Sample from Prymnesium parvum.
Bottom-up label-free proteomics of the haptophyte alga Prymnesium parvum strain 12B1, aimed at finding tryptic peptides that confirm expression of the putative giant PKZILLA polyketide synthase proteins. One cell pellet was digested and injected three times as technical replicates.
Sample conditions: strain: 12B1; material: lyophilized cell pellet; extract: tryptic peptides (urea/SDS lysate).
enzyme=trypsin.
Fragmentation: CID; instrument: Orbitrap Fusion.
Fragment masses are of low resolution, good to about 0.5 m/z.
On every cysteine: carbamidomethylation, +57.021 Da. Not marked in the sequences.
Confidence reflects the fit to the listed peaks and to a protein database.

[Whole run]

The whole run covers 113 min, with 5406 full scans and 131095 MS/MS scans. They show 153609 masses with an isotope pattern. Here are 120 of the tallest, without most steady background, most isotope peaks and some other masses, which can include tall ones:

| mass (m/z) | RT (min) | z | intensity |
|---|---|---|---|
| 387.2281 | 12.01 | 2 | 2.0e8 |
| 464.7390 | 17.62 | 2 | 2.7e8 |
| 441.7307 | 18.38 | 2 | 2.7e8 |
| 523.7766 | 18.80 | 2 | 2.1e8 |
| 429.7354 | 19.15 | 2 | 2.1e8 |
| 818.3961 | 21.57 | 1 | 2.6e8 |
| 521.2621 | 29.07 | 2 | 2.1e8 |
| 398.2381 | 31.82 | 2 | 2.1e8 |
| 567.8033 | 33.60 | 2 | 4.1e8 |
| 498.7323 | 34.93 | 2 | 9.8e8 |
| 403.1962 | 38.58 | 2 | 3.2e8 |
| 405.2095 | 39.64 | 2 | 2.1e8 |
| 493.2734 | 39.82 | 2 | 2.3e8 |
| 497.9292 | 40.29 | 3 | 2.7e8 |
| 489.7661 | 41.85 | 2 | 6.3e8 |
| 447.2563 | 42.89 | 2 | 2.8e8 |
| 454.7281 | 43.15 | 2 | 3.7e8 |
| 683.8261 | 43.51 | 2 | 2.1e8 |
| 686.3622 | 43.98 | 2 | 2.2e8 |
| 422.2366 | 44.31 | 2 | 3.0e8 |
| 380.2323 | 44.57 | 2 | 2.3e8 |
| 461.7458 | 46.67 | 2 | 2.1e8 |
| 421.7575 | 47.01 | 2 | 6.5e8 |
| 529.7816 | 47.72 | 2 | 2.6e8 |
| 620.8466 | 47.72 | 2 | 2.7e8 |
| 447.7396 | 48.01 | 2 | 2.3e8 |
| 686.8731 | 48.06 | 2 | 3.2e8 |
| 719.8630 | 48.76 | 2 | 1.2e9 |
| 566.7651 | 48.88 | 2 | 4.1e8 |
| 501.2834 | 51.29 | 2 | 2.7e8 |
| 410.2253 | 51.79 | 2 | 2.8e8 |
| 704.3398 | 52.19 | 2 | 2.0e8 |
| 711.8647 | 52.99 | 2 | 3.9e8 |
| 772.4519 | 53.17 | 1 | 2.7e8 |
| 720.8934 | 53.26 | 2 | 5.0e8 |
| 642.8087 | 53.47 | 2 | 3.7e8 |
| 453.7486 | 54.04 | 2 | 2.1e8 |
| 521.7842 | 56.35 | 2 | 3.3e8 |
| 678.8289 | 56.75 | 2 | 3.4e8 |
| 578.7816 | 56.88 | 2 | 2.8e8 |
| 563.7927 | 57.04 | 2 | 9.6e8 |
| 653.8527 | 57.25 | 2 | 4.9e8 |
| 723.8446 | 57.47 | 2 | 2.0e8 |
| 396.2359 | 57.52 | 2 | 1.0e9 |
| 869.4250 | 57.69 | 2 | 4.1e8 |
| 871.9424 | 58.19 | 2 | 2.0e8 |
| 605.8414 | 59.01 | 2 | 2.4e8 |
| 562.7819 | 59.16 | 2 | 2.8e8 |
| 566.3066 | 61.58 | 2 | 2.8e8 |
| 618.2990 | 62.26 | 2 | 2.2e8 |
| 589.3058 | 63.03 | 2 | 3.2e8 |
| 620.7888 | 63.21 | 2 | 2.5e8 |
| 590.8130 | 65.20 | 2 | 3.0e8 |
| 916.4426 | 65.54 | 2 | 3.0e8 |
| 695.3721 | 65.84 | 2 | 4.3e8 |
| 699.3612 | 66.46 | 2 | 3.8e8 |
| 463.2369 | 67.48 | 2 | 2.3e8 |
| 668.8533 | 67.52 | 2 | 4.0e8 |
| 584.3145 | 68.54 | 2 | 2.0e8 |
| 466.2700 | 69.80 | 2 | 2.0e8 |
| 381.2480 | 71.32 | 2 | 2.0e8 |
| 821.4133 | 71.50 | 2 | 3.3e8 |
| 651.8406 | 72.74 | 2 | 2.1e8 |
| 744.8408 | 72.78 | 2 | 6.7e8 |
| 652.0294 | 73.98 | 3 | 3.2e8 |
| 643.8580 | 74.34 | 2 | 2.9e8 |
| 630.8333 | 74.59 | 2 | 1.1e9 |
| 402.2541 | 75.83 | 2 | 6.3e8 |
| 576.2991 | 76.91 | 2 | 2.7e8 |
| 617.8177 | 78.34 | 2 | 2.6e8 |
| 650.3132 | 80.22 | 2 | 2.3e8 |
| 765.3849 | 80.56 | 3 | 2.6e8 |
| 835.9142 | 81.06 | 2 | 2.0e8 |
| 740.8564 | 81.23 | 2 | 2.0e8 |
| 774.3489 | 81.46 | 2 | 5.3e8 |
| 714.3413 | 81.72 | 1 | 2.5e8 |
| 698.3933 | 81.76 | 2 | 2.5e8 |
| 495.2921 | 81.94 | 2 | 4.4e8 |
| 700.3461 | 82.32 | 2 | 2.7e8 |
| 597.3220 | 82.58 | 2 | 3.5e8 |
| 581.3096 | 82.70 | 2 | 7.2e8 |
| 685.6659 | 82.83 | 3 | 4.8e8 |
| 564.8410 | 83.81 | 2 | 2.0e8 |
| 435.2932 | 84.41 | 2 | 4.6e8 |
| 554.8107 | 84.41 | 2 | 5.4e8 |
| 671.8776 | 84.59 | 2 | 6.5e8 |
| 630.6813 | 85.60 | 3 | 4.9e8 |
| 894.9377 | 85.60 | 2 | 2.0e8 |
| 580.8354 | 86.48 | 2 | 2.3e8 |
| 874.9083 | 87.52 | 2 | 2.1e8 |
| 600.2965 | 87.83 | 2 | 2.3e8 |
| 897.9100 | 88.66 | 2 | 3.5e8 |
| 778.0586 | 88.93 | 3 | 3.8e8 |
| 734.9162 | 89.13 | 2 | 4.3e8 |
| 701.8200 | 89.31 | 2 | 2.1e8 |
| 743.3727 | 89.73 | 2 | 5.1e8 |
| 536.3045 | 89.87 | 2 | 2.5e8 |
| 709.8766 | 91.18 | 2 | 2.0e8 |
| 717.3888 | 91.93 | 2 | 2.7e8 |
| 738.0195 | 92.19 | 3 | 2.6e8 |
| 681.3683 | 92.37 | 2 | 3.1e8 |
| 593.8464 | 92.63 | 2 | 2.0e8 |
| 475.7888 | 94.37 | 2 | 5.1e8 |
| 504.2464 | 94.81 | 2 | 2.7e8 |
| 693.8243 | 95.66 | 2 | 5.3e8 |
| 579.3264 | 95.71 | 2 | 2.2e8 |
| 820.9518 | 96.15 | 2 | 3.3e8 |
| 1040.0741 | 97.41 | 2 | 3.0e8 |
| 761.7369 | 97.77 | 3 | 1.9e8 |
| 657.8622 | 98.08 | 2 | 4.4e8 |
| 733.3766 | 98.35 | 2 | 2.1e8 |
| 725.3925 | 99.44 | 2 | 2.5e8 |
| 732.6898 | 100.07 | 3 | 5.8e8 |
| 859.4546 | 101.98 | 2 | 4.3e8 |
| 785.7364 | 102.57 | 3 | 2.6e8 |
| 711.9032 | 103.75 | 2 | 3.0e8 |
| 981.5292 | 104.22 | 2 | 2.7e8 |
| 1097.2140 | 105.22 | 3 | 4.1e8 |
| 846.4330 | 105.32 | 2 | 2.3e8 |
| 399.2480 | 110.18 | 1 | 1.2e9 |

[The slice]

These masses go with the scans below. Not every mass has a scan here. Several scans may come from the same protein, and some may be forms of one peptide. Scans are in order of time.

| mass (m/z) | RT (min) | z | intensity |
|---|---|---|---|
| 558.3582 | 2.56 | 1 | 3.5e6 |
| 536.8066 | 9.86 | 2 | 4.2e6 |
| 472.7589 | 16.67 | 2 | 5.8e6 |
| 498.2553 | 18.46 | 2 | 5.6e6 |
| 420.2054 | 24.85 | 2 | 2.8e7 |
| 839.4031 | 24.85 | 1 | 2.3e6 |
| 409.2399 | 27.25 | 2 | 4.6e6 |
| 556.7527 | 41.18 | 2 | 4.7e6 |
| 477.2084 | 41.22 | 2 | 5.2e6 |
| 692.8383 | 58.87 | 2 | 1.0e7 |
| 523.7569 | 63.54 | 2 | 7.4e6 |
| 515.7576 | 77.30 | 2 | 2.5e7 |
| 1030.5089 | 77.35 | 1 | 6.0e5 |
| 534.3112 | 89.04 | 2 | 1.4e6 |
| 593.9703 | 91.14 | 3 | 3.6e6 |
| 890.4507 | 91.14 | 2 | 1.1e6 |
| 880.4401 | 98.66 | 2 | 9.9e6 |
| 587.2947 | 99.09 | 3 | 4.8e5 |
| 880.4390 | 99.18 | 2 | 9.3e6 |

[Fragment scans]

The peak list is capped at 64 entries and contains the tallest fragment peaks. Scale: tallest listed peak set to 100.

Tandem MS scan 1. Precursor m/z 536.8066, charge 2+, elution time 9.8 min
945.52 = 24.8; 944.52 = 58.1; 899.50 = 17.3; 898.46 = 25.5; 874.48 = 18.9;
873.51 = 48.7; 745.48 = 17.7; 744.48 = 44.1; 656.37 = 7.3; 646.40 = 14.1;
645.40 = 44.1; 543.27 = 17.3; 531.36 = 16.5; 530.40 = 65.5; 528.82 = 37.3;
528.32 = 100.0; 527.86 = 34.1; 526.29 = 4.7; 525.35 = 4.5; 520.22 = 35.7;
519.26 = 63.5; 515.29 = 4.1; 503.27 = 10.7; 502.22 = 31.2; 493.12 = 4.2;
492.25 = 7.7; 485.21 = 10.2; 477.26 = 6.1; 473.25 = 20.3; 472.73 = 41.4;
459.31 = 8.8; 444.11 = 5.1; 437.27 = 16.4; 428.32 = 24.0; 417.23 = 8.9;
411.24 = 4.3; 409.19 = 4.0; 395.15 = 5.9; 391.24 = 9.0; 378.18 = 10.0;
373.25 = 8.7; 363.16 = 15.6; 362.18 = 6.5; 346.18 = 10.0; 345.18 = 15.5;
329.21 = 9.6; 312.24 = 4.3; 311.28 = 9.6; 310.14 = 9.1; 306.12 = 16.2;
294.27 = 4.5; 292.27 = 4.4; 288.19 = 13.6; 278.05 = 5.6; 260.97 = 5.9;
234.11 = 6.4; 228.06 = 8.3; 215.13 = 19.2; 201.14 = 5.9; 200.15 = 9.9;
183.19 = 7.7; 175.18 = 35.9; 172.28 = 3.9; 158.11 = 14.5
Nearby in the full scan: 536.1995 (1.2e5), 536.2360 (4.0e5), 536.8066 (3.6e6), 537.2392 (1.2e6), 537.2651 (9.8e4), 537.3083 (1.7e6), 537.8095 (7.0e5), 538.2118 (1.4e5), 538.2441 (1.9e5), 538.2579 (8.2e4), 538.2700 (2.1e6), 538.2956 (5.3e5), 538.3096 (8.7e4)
Sequence: KAEVDLNKR [0.99]
Source protein: 40S ribosomal protein S18 (AB1Y20_019930, A0AB34JVX1)
Assigned peaks: 175.18 y1, 417.23 y3, 530.40 y4, 645.40 y5, 744.48 y6, 873.51 y7, 437.27 y7^2, 944.52 y8, 472.73 y8^2, 200.15 b2, 329.21 b3, 428.32 b4, 543.27 b5, 656.37 b6, 898.46 b8, 158.11 y1-17, 183.19 b2-17, 311.28 b3-18, 411.24 b4-17, 525.35 b5-18, 526.29 b5-17, 172.28 a2, 515.29 a5, 527.86 parent-18^2, 531.36 y4 iso1, 646.40 y5 iso1, 745.48 y6 iso1, 874.48 y7 iso1, 899.50 b8 iso1, 945.52 y8 iso1

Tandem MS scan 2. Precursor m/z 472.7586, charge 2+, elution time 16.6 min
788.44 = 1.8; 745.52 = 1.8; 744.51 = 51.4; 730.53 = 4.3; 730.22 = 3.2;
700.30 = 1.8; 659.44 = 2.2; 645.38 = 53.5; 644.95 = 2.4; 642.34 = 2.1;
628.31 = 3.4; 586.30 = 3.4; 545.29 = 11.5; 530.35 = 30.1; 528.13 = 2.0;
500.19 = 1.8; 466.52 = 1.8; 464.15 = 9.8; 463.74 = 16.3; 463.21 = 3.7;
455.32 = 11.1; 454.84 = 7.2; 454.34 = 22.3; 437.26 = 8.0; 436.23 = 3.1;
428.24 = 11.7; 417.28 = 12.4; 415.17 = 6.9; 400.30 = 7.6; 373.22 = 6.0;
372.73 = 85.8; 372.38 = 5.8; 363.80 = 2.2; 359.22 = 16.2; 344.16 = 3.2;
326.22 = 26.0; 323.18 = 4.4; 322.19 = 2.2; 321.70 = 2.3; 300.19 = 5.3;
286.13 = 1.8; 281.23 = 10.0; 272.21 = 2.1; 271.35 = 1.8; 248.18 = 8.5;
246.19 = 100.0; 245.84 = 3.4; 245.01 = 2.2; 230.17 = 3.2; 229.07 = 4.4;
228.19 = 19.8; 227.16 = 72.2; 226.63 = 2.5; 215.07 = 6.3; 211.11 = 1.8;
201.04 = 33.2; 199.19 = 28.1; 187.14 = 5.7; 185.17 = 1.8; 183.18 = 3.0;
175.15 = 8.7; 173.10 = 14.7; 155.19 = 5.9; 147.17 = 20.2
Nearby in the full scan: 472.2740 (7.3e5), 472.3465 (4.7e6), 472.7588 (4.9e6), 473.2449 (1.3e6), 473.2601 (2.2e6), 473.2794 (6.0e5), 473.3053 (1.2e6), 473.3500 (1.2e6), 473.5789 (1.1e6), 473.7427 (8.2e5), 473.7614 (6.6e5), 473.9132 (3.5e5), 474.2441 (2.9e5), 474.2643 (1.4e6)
Relative to scan 1, the neutral mass is about 128.10 Da lighter. Recurring here: scan 1's y1, y3, y4, y5, y6 and y7^2. Shifted by that mass: that scan's b3 to 201.04 (b2 here), b4 to 300.19 (b3 here), b5 to 415.17 (b4 here), b6 to 528.13 (b5 here).
Sequence: AEVDLNKR [0.99]
Source protein: 40S ribosomal protein S18 (AB1Y20_019930, A0AB34JVX1)
Assigned peaks: 175.15 y1, 417.28 y3, 530.35 y4, 645.38 y5, 323.18 y5^2, 744.51 y6, 372.73 y6^2, 437.26 y7^2, 201.04 b2, 300.19 b3, 415.17 b4, 528.13 b5, 642.34 b6, 400.30 y3-17, 628.31 y5-17, 428.24 y7-18^2, 183.18 b2-18, 173.10 a2, 272.21 a3, 463.74 parent-18^2, 745.52 y6 iso1

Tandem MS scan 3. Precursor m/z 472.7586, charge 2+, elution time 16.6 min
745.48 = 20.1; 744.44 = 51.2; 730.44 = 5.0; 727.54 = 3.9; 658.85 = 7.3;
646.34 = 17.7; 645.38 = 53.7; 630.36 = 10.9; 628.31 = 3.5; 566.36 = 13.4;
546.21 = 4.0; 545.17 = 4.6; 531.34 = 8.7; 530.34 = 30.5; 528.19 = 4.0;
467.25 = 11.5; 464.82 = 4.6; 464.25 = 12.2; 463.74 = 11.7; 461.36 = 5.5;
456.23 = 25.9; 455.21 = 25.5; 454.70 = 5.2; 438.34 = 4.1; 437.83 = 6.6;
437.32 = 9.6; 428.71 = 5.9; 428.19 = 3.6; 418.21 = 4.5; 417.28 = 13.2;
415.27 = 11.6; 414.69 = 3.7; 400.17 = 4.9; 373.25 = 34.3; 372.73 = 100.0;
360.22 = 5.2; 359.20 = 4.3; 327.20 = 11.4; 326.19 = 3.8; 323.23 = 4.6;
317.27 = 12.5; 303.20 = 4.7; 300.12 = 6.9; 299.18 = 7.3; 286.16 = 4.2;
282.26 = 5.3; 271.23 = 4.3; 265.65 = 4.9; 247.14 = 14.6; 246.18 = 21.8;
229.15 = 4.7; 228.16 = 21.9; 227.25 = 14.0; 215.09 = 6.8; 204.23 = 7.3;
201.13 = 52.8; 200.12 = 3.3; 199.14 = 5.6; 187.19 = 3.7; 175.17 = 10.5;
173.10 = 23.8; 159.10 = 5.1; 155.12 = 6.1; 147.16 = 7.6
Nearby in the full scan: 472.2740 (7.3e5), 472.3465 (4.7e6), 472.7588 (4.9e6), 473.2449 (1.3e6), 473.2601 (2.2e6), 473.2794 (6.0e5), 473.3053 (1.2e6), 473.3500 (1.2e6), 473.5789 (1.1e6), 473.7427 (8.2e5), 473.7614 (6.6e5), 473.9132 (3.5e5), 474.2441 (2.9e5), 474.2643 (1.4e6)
The same precursor as scan 2 and at about the same time. The peaks in common include that scan's y1, y3, y4, y5, y5^2, y6, y6^2 and y7^2.
Sequence: AEVDLNKR [0.99]
Source protein: 40S ribosomal protein S18 (AB1Y20_019930, A0AB34JVX1)
Assigned peaks: 175.17 y1, 303.20 y2, 417.28 y3, 530.34 y4, 265.65 y4^2, 645.38 y5, 323.23 y5^2, 744.44 y6, 372.73 y6^2, 437.32 y7^2, 201.13 b2, 415.27 b4, 528.19 b5, 286.16 y2-17, 628.31 y5-17, 173.10 a2, 463.74 parent-18^2, 418.21 y3 iso1, 531.34 y4 iso1, 646.34 y5 iso1, 745.48 y6 iso1

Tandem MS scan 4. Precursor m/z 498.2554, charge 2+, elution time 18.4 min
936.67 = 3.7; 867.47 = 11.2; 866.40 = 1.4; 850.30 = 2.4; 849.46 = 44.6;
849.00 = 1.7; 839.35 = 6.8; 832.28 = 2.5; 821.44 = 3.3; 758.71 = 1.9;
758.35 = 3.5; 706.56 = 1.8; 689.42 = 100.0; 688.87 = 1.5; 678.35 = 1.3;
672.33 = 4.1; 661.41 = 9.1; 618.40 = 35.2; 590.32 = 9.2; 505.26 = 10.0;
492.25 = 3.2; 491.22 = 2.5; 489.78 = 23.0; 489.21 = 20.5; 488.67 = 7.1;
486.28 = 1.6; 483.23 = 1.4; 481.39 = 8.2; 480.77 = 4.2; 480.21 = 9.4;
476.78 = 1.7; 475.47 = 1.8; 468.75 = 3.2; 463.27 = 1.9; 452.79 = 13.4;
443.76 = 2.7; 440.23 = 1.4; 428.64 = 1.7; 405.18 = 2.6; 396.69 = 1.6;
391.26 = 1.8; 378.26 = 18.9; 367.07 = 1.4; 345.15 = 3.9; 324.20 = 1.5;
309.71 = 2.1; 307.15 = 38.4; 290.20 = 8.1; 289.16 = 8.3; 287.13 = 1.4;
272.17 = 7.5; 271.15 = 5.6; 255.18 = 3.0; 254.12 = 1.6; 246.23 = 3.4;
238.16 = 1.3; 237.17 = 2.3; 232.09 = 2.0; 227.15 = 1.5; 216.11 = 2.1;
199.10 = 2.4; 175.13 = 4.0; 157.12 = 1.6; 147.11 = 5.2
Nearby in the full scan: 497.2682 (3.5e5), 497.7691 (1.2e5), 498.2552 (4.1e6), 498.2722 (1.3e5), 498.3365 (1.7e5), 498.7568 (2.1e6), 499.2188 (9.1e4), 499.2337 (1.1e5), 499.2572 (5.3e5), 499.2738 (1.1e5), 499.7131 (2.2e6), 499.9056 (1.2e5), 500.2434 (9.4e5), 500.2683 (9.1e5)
Sequence: RFSNIACK [0.99]
Source protein: 40S ribosomal protein S18 (AB1Y20_019930, A0AB34JVX1)
Assigned peaks: 147.11 y1, 307.15 y2, 378.26 y3, 491.22 y4, 246.23 y4^2, 839.35 y7, 505.26 b4, 618.40 b5, 309.71 b5^2, 689.42 b6, 849.46 b7, 289.16 y2-18, 672.33 b6-17, 590.32 a5, 661.41 a6, 489.21 parent-18^2, 850.30 b7 iso1

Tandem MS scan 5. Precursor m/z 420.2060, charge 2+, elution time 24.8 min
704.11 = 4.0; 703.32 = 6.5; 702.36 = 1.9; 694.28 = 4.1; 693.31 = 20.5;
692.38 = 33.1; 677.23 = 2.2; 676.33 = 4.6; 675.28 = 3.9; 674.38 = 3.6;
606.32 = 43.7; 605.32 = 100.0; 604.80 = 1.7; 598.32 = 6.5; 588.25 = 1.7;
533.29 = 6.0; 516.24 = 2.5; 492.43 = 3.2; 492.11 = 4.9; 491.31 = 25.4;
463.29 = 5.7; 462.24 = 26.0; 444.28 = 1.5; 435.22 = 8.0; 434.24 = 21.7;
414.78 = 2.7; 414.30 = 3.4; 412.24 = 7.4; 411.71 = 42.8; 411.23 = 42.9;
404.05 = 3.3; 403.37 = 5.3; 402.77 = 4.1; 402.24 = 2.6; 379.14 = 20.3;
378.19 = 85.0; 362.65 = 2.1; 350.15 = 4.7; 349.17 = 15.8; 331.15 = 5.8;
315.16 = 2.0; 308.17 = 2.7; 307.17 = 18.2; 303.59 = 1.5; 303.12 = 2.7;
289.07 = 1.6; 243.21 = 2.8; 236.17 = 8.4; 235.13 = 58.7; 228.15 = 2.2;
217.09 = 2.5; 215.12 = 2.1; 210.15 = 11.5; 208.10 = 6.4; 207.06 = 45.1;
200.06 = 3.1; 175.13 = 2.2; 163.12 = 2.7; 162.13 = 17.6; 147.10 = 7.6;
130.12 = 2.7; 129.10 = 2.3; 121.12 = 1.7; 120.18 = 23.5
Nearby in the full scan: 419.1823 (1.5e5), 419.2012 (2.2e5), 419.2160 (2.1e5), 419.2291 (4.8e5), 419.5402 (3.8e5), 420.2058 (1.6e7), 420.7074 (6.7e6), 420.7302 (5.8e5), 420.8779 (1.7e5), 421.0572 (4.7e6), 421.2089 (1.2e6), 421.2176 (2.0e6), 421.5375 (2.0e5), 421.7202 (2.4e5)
Relative to scan 4, the neutral mass is about 156.10 Da lighter. Shared peaks include scan 4's y1, y2, y3 and y4. Shifted by that mass: scan 4's b4 to 349.17 (b3 here), b5 to 462.24 (b4 here), b6 to 533.29 (b5 here).
Sequence: FSNIACK [0.99]
Source protein: 40S ribosomal protein S18 (AB1Y20_019930, A0AB34JVX1)
Assigned peaks: 147.10 y1, 307.17 y2, 378.19 y3, 491.31 y4, 605.32 y5, 303.12 y5^2, 692.38 y6, 235.13 b2, 349.17 b3, 462.24 b4, 533.29 b5, 129.10 y1-18, 130.12 y1-17, 674.38 y6-18, 217.09 b2-18, 331.15 b3-18, 444.28 b4-18, 516.24 b5-17, 676.33 b6-17, 207.06 a2, 434.24 a4, 411.23 parent-18^2, 350.15 b3 iso1, 379.14 y3 iso1, 463.29 b4 iso1, 606.32 y5 iso1, 677.23 b6-17 iso1

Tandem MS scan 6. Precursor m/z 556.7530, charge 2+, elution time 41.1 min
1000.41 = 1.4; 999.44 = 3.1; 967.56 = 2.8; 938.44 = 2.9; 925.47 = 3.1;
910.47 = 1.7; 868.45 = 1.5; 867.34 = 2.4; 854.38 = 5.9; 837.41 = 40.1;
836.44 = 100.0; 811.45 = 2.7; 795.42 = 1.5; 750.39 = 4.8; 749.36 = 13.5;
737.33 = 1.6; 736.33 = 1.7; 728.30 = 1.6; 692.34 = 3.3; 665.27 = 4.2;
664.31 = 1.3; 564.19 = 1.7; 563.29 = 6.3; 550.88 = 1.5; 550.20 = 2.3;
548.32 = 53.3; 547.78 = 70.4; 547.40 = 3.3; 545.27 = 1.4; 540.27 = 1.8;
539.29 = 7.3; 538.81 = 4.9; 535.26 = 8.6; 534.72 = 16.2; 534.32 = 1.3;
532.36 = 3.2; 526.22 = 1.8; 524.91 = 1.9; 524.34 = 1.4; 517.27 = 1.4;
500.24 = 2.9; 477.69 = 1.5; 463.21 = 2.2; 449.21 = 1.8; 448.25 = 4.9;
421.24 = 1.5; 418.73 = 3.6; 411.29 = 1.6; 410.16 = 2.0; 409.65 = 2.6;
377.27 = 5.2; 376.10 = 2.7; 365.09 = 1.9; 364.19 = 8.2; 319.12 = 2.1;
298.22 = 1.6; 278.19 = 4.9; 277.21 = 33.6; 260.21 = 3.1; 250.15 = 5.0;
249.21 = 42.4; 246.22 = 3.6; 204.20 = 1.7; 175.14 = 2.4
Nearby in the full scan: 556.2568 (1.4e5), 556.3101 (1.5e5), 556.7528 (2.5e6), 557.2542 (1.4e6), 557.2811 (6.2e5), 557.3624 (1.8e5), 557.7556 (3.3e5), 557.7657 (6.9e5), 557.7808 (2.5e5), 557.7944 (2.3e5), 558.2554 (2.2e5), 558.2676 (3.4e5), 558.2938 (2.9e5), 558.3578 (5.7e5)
Sequence: LYSGEDAMAR [0.99]
Source protein: 4-hydroxy-tetrahydrodipicolinate synthase (AB1Y20_006265, A0AB34J250)
Assigned peaks: 175.14 y1, 246.22 y2, 377.27 y3, 448.25 y4, 563.29 y5, 692.34 y6, 749.36 y7, 836.44 y8, 418.73 y8^2, 999.44 y9, 500.24 y9^2, 277.21 b2, 364.19 b3, 550.20 b5, 665.27 b6, 736.33 b7, 867.34 b8, 938.44 b9, 260.21 b2-17, 532.36 b5-18, 249.21 a2, 547.78 parent-18^2, 365.09 b3 iso1, 449.21 y4 iso1, 564.19 y5 iso1, 750.39 y7 iso1, 837.41 y8 iso1, 868.45 b8 iso1, 1000.41 y9 iso1

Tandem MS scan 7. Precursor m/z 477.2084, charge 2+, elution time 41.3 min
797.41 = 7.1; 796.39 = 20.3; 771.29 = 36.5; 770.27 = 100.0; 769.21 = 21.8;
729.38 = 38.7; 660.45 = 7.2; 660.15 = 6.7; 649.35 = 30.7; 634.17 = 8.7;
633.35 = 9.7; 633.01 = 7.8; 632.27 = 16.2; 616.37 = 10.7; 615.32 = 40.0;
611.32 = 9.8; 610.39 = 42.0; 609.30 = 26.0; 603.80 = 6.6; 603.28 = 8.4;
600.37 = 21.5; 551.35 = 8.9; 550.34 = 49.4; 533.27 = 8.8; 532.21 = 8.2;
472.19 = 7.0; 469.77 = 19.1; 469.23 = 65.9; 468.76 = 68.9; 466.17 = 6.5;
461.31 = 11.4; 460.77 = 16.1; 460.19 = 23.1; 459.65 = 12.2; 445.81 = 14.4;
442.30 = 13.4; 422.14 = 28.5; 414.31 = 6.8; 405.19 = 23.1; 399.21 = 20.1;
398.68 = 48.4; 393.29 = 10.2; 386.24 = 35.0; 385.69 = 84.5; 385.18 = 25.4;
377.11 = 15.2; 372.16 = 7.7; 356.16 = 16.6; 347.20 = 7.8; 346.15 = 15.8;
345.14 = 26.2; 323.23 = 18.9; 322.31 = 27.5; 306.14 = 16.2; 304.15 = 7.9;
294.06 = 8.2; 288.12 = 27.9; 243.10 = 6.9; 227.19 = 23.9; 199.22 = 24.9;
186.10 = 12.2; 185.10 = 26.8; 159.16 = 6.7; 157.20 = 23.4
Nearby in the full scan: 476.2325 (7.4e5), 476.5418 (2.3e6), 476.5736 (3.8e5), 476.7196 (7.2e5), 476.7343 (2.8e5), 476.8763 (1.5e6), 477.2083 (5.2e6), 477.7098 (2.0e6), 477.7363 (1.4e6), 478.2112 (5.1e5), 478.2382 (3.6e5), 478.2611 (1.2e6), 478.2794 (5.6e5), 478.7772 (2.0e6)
Sequence: AICGDDFR [0.75]; something else [0.25]
Source protein: 4-hydroxy-tetrahydrodipicolinate synthase (AB1Y20_006265, A0AB34J250), if the peptide is right
Assigned peaks: 322.31 y2, 609.30 y5, 769.21 y6, 185.10 b2, 345.14 b3, 632.27 b6, 304.15 y2-18, 157.20 a2 or y1-18

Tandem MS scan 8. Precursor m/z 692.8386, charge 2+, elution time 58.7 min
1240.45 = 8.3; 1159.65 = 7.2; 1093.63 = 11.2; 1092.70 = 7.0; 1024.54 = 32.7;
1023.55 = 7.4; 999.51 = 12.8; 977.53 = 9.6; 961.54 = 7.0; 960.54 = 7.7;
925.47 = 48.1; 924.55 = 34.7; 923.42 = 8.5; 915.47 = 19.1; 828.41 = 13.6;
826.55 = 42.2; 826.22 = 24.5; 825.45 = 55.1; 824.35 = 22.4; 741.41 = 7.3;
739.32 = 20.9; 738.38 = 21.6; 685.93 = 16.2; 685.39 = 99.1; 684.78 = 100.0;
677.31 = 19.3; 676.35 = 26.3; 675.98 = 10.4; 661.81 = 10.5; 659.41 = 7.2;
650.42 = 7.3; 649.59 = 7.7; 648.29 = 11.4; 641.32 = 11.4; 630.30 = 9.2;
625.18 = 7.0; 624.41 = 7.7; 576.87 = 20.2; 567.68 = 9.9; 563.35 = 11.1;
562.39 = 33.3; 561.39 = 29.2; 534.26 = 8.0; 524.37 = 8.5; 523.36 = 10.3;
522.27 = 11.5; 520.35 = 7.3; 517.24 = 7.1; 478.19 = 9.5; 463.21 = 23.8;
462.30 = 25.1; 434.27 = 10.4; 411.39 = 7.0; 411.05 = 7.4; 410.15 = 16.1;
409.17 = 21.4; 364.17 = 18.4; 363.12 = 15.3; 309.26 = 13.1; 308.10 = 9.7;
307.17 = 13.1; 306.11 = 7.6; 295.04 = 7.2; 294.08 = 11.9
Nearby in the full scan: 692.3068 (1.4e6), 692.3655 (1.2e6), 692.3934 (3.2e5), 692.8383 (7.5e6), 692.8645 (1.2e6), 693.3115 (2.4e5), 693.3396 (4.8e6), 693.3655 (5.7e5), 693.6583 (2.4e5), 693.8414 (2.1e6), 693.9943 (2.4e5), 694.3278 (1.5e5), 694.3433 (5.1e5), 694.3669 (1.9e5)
Sequence: FSQVVSNTLDM[Oxidation]K [0.99]
Source protein: 40S ribosomal protein S18 (AB1Y20_019930, A0AB34JVX1)
Assigned peaks: 294.08 y2, 409.17 y3, 522.27 y4, 824.35 y7, 923.42 y8, 363.12 b3, 561.39 b5, 648.29 b6, 630.30 b6-18, 434.27 a4, 462.30 b4 or y8^2, 684.78 parent-17^2

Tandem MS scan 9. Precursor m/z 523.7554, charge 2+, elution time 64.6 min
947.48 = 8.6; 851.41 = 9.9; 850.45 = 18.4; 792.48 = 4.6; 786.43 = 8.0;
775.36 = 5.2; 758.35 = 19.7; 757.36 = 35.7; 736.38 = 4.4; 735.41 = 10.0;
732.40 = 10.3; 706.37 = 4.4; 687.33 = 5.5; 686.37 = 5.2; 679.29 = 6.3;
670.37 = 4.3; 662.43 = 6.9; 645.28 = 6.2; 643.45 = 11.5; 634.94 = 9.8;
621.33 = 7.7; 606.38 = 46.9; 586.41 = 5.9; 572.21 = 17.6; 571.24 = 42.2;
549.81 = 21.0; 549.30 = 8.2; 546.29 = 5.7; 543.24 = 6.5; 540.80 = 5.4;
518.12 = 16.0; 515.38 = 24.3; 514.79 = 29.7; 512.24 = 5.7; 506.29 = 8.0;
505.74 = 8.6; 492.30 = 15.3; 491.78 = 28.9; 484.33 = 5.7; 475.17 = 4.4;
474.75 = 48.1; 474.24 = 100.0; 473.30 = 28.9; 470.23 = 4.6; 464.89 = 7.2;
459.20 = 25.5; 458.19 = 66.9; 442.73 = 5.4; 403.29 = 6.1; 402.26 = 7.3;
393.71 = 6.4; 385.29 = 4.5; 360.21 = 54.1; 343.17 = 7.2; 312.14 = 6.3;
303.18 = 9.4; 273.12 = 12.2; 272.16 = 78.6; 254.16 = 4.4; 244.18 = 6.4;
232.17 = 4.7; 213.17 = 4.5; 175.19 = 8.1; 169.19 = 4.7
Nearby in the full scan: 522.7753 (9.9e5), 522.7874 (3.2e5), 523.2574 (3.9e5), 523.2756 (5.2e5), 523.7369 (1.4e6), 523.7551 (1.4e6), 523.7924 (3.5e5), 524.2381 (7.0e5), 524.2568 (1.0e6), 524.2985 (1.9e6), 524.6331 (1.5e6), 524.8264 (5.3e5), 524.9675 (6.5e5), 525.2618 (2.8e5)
Sequence: VPDWM[Oxidation]LNR [0.99]
Source protein: 40S ribosomal protein S18 (AB1Y20_019930, A0AB34JVX1)
Assigned peaks: 175.19 y1, 402.26 y3, 549.30 y4, 735.41 y5, 850.45 y6, 947.48 y7, 474.24 y7^2, 312.14 b3, 645.28 b5, 272.16 y2-17, 385.29 y3-17, 169.19 a2, 514.79 parent-18^2, 736.38 y5 iso1, 851.41 y6 iso1

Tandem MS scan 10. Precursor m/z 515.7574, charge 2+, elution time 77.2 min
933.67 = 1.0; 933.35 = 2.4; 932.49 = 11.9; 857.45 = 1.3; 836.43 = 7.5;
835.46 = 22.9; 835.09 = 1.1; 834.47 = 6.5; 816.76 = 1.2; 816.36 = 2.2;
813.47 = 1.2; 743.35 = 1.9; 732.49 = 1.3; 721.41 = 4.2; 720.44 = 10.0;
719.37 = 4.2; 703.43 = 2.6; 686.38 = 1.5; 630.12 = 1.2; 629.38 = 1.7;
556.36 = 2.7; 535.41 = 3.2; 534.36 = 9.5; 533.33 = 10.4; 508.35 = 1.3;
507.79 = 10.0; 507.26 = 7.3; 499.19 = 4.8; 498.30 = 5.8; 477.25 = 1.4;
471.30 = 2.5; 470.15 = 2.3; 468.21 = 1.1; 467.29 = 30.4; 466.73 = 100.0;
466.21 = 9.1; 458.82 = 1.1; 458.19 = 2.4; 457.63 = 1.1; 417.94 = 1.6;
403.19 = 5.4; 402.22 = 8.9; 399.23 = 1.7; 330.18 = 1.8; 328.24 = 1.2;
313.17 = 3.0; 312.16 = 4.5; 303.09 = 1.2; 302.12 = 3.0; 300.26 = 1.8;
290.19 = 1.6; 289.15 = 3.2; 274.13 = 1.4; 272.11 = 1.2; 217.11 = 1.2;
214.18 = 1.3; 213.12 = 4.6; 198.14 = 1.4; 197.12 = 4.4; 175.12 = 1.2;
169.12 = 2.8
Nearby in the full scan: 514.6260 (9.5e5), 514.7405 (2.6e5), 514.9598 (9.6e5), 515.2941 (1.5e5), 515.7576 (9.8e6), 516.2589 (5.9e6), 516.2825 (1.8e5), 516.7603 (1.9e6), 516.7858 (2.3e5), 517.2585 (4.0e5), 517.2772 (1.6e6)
Compared with scan 9, this peptide measures about 16.00 Da lighter. The peaks in common include scan 9's b3 and y3. Moved by the same mass, divided by the ion's charge: scan 9's y4 to 533.33, y5 to 719.37, y6 to 834.47, y7^2 to 466.21.
Sequence: VPDWMLNR [0.99]
Source protein: 40S ribosomal protein S18 (AB1Y20_019930, A0AB34JVX1)
Assigned peaks: 289.15 y2, 402.22 y3, 533.33 y4, 719.37 y5, 834.47 y6, 466.21 y7^2, 197.12 b2, 312.16 b3, 498.30 b4, 816.36 y6-18, 169.12 a2, 470.15 a4

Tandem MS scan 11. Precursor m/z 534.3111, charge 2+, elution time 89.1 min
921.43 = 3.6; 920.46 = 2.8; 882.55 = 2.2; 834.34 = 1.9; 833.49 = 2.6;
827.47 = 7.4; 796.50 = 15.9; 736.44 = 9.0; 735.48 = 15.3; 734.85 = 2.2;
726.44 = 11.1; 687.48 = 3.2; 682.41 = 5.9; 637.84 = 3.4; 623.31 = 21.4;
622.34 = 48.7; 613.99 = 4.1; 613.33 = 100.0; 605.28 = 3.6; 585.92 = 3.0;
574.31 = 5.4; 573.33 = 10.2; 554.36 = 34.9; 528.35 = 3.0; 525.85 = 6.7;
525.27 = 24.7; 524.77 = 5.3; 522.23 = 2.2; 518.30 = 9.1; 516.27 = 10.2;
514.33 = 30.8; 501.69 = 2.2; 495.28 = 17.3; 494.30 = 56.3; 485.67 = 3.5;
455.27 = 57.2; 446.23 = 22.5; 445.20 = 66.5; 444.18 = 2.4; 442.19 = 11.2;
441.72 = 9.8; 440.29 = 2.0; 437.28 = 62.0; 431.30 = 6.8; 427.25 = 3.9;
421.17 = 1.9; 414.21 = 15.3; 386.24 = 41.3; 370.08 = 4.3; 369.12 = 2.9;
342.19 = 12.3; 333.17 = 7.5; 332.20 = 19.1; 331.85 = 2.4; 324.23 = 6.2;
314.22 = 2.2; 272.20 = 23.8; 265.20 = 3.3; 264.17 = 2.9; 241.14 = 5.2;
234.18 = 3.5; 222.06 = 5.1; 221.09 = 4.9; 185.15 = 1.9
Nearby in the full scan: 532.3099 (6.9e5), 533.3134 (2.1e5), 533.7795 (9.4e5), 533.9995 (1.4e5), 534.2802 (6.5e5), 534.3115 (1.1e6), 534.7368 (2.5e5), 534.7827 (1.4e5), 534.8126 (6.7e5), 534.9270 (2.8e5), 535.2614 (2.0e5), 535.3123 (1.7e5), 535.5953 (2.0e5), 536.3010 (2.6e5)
Sequence: [Formyl]-LVTIVQNPR [0.90]
Source protein: 40S ribosomal protein S18 (AB1Y20_019930, A0AB34JVX1)
Assigned peaks: 272.20 y2, 386.24 y3, 514.33 y4, 613.33 y5, 726.44 y6, 827.47 y7, 414.21 y7^2, 241.14 b2, 342.19 b3, 455.27 b4, 554.36 b5, 682.41 b6, 796.50 b7, 369.12 y3-17, 324.23 b3-18, 437.28 b4-18, 314.22 a3, 525.27 parent-18^2

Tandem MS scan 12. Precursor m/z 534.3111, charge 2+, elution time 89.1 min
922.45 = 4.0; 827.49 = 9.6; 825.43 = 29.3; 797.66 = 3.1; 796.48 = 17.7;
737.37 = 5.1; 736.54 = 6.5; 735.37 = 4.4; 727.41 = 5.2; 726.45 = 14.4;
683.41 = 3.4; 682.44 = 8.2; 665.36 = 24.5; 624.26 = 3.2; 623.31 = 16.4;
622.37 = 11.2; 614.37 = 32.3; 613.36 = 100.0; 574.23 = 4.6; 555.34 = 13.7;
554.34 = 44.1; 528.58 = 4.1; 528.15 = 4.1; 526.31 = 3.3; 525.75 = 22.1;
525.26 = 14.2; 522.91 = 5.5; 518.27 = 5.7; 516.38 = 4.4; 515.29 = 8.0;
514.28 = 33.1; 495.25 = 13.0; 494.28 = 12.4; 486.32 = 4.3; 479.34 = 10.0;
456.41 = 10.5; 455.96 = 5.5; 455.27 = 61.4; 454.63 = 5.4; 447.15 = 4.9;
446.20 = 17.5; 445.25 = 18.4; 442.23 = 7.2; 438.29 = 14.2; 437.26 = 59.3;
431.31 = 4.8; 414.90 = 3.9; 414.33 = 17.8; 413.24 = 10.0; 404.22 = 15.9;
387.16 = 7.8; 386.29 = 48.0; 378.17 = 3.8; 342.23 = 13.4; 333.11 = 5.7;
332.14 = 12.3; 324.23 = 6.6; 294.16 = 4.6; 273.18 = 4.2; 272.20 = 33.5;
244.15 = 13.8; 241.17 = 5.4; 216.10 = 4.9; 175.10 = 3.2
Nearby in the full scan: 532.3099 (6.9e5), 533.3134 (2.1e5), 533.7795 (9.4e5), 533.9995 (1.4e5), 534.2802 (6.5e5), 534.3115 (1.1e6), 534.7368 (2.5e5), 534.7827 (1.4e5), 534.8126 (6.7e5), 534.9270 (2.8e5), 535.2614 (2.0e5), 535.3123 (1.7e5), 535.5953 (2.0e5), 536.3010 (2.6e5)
The same precursor as scan 11 and at about the same time. Shared peaks include that scan's b7, y2, y3, y4, y5, y6, y7 and y7^2.
Sequence: [Formyl]-LVTIVQNPR [0.90]
Source protein: 40S ribosomal protein S18 (AB1Y20_019930, A0AB34JVX1)
Assigned peaks: 175.10 y1, 272.20 y2, 386.29 y3, 514.28 y4, 613.36 y5, 726.45 y6, 827.49 y7, 414.33 y7^2, 241.17 b2, 342.23 b3, 455.27 b4, 554.34 b5, 682.44 b6, 796.48 b7, 324.23 b3-18, 437.26 b4-18, 665.36 b6-17, 525.26 parent-18^2, 387.16 y3 iso1, 438.29 b4-18 iso1, 515.29 y4 iso1, 555.34 b5 iso1, 614.37 y5 iso1, 683.41 b6 iso1, 727.41 y6 iso1, 797.66 b7 iso1

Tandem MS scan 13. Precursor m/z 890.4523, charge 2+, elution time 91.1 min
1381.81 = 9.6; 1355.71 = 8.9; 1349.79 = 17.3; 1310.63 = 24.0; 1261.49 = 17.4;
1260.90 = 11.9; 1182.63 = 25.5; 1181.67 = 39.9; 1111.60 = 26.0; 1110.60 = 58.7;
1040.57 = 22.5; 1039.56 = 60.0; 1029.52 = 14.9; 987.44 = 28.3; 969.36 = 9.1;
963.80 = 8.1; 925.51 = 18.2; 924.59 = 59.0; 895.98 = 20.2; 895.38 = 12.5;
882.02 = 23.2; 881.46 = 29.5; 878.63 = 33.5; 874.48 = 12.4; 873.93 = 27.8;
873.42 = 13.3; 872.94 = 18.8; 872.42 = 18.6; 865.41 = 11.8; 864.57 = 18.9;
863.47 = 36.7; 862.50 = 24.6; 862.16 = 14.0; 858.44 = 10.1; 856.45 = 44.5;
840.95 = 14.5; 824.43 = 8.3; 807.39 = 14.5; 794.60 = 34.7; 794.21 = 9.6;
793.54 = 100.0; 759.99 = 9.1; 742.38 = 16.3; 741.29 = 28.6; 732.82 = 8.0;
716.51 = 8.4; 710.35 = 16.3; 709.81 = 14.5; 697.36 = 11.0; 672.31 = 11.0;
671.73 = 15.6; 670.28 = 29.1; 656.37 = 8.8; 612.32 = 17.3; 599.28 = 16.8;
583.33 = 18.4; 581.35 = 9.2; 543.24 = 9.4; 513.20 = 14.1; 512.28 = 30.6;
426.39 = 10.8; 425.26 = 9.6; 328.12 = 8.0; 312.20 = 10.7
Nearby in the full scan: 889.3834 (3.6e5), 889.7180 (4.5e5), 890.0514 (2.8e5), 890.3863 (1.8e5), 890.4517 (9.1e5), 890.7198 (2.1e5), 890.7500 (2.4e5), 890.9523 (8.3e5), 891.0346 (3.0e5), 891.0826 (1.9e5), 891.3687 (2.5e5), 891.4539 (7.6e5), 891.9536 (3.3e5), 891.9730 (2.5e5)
Sequence: DIVAAEAADMPLASLHR [0.99]
Source protein: 4-hydroxy-tetrahydrodipicolinate synthase (AB1Y20_006265, A0AB34J250)
Assigned peaks: 312.20 y2, 425.26 y3, 512.28 y4, 583.33 y5, 793.54 y7, 924.59 y8, 1039.56 y9, 1110.60 y10, 1181.67 y11, 1310.63 y12, 1381.81 y13, 328.12 b3, 599.28 b6, 670.28 b7, 741.29 b8, 856.45 b9, 987.44 b10, 1355.71 b14, 581.35 b6-18, 969.36 b10-18, 881.46 parent-18^2, 513.20 y4 iso1, 742.38 b8 iso1, 925.51 y8 iso1, 1040.57 y9 iso1, 1111.60 y10 iso1, 1182.63 y11 iso1

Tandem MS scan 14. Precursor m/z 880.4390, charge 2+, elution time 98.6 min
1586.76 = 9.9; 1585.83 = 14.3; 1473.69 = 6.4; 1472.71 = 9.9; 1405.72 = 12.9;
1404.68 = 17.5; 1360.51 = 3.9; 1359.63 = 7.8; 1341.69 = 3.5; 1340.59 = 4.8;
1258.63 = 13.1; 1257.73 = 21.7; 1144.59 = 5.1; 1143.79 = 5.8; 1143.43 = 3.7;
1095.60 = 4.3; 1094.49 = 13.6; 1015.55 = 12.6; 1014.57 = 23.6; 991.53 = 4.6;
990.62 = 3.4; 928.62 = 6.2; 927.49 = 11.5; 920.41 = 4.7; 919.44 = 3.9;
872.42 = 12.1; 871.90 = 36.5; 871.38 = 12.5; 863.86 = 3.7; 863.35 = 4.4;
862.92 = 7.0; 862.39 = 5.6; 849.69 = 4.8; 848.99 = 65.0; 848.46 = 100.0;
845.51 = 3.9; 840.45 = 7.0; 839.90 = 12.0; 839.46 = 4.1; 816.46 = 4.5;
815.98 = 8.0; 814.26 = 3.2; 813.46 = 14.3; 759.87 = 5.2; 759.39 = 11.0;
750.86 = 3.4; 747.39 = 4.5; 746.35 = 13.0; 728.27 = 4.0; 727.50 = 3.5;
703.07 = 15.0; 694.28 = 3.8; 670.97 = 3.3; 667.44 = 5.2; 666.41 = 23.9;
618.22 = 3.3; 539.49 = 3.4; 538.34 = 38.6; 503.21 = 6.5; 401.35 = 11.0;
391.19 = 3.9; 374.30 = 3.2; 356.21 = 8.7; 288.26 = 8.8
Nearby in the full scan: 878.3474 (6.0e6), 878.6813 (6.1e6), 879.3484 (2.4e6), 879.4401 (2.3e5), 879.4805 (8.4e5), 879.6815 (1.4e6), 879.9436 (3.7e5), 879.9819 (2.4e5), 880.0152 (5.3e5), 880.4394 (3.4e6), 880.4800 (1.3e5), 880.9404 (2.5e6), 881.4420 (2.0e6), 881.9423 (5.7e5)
Sequence: [Acetyl]-SLIM[Oxidation]NESNFQHILR [0.99]
Source protein: 40S ribosomal protein S18 (AB1Y20_019930, A0AB34JVX1)
Assigned peaks: 288.26 y2, 401.35 y3, 538.34 y4, 666.41 y5, 813.46 y6, 927.49 y7, 1014.57 y8, 1257.73 y10, 1404.68 y11, 703.07 y11^2, 759.39 y12^2, 815.98 y13^2, 356.21 b3, 503.21 b4, 746.35 b6, 1094.49 b9, 1359.63 b11, 1472.71 b12, 1585.83 b13, 728.27 b6-18, 919.44 a8, 871.38 parent-18^2, 539.49 y4 iso1, 667.44 y5 iso1, 747.39 b6 iso1, 928.62 y7 iso1, 1015.55 y8 iso1, 1095.60 b9 iso1, 1258.63 y10 iso1, 1360.51 b11 iso1, 1405.72 y11 iso1, 1473.69 b12 iso1, 1586.76 b13 iso1

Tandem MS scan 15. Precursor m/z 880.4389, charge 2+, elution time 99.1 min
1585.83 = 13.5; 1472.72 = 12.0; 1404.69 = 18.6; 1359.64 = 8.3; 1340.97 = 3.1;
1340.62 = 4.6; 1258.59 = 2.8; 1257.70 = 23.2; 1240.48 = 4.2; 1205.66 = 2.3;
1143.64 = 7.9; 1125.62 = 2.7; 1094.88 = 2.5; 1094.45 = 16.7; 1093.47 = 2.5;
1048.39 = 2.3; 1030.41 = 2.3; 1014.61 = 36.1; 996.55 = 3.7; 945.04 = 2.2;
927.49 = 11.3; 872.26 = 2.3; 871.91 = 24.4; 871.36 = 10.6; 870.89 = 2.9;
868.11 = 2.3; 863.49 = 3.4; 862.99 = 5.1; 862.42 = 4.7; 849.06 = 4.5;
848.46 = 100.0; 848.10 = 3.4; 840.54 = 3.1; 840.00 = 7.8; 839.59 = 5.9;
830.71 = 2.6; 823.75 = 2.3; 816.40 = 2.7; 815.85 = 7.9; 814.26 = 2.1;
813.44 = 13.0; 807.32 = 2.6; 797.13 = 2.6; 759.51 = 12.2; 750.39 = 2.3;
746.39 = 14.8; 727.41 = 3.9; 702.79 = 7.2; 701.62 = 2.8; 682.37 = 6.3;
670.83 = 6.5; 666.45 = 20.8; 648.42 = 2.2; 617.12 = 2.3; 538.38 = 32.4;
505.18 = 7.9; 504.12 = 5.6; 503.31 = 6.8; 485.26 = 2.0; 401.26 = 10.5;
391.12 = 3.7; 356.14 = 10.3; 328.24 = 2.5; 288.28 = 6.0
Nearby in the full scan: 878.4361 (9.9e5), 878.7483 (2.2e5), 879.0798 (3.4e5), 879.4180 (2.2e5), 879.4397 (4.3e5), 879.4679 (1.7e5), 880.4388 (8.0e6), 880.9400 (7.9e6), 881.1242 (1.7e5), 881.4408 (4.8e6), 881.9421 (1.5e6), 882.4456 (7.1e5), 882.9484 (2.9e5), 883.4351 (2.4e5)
Same precursor as scan 14. Recurring here: scan 14's y4, y5, y6, y7, y8, y10, y11 and y12^2.
Sequence: [Acetyl]-SLIM[Oxidation]NESNFQHILR [0.99]
Source protein: 40S ribosomal protein S18 (AB1Y20_019930, A0AB34JVX1)
Assigned peaks: 288.28 y2, 401.26 y3, 538.38 y4, 666.45 y5, 813.44 y6, 927.49 y7, 1014.61 y8, 1143.64 y9, 1257.70 y10, 1404.69 y11, 759.51 y12^2, 356.14 b3, 503.31 b4, 746.39 b6, 1094.45 b9, 1359.64 b11, 1472.72 b12, 1585.83 b13, 648.42 y5-18, 996.55 y8-18, 1125.62 y9-18, 485.26 b4-18, 816.40 b7-17, 1205.66 b10-17, 328.24 a3, 871.36 parent-18^2, 814.26 y6 iso1, 1258.59 y10 iso1

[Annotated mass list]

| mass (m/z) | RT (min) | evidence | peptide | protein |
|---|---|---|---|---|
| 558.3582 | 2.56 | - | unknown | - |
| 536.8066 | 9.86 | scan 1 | KAEVDLNKR | 40S ribosomal protein S18 (A0AB34JVX1) |
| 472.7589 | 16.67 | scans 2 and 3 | AEVDLNKR | 40S ribosomal protein S18 (A0AB34JVX1) |
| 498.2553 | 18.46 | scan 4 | RFSNIACK | 40S ribosomal protein S18 (A0AB34JVX1) |
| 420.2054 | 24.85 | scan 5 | FSNIACK | 40S ribosomal protein S18 (A0AB34JVX1) |
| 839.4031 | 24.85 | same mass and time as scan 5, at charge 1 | FSNIACK | 40S ribosomal protein S18 (A0AB34JVX1) |
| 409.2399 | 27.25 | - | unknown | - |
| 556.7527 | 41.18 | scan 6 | LYSGEDAMAR | 4-hydroxy-tetrahydrodipicolinate synthase (A0AB34J250) |
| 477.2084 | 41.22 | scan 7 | AICGDDFR (uncertain) | 4-hydroxy-tetrahydrodipicolinate synthase (A0AB34J250), if the peptide is right |
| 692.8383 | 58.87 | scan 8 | FSQVVSNTLDM[Oxidation]K | 40S ribosomal protein S18 (A0AB34JVX1) |
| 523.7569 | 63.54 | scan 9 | VPDWM[Oxidation]LNR | 40S ribosomal protein S18 (A0AB34JVX1) |
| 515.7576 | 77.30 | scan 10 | VPDWMLNR | 40S ribosomal protein S18 (A0AB34JVX1) |
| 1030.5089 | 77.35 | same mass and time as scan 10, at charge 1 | VPDWMLNR | 40S ribosomal protein S18 (A0AB34JVX1) |
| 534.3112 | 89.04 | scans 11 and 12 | [Formyl]-LVTIVQNPR | 40S ribosomal protein S18 (A0AB34JVX1) |
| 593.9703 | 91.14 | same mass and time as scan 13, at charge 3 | DIVAAEAADMPLASLHR | 4-hydroxy-tetrahydrodipicolinate synthase (A0AB34J250) |
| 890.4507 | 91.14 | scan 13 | DIVAAEAADMPLASLHR | 4-hydroxy-tetrahydrodipicolinate synthase (A0AB34J250) |
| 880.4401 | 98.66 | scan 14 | [Acetyl]-SLIM[Oxidation]NESNFQHILR | 40S ribosomal protein S18 (A0AB34JVX1) |
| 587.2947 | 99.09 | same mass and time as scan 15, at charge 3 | [Acetyl]-SLIM[Oxidation]NESNFQHILR | 40S ribosomal protein S18 (A0AB34JVX1) |
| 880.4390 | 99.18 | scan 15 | [Acetyl]-SLIM[Oxidation]NESNFQHILR | 40S ribosomal protein S18 (A0AB34JVX1) |

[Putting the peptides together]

- Scans 1, 2, 3, 4, 5, 8, 9, 10, 11, 12, 14 and 15: 8 peptides of 40S ribosomal protein S18 (AB1Y20_019930, A0AB34JVX1). These scans cover residues 2-15, 40-56, 68-76, 80-87 and 96-107 of its 154 residues.
- Scans 6 and 13: 2 peptides of 4-hydroxy-tetrahydrodipicolinate synthase (AB1Y20_006265, A0AB34J250). These scans cover residues 224-233 and 266-282 of its 442 residues. Scan 7 may belong here too.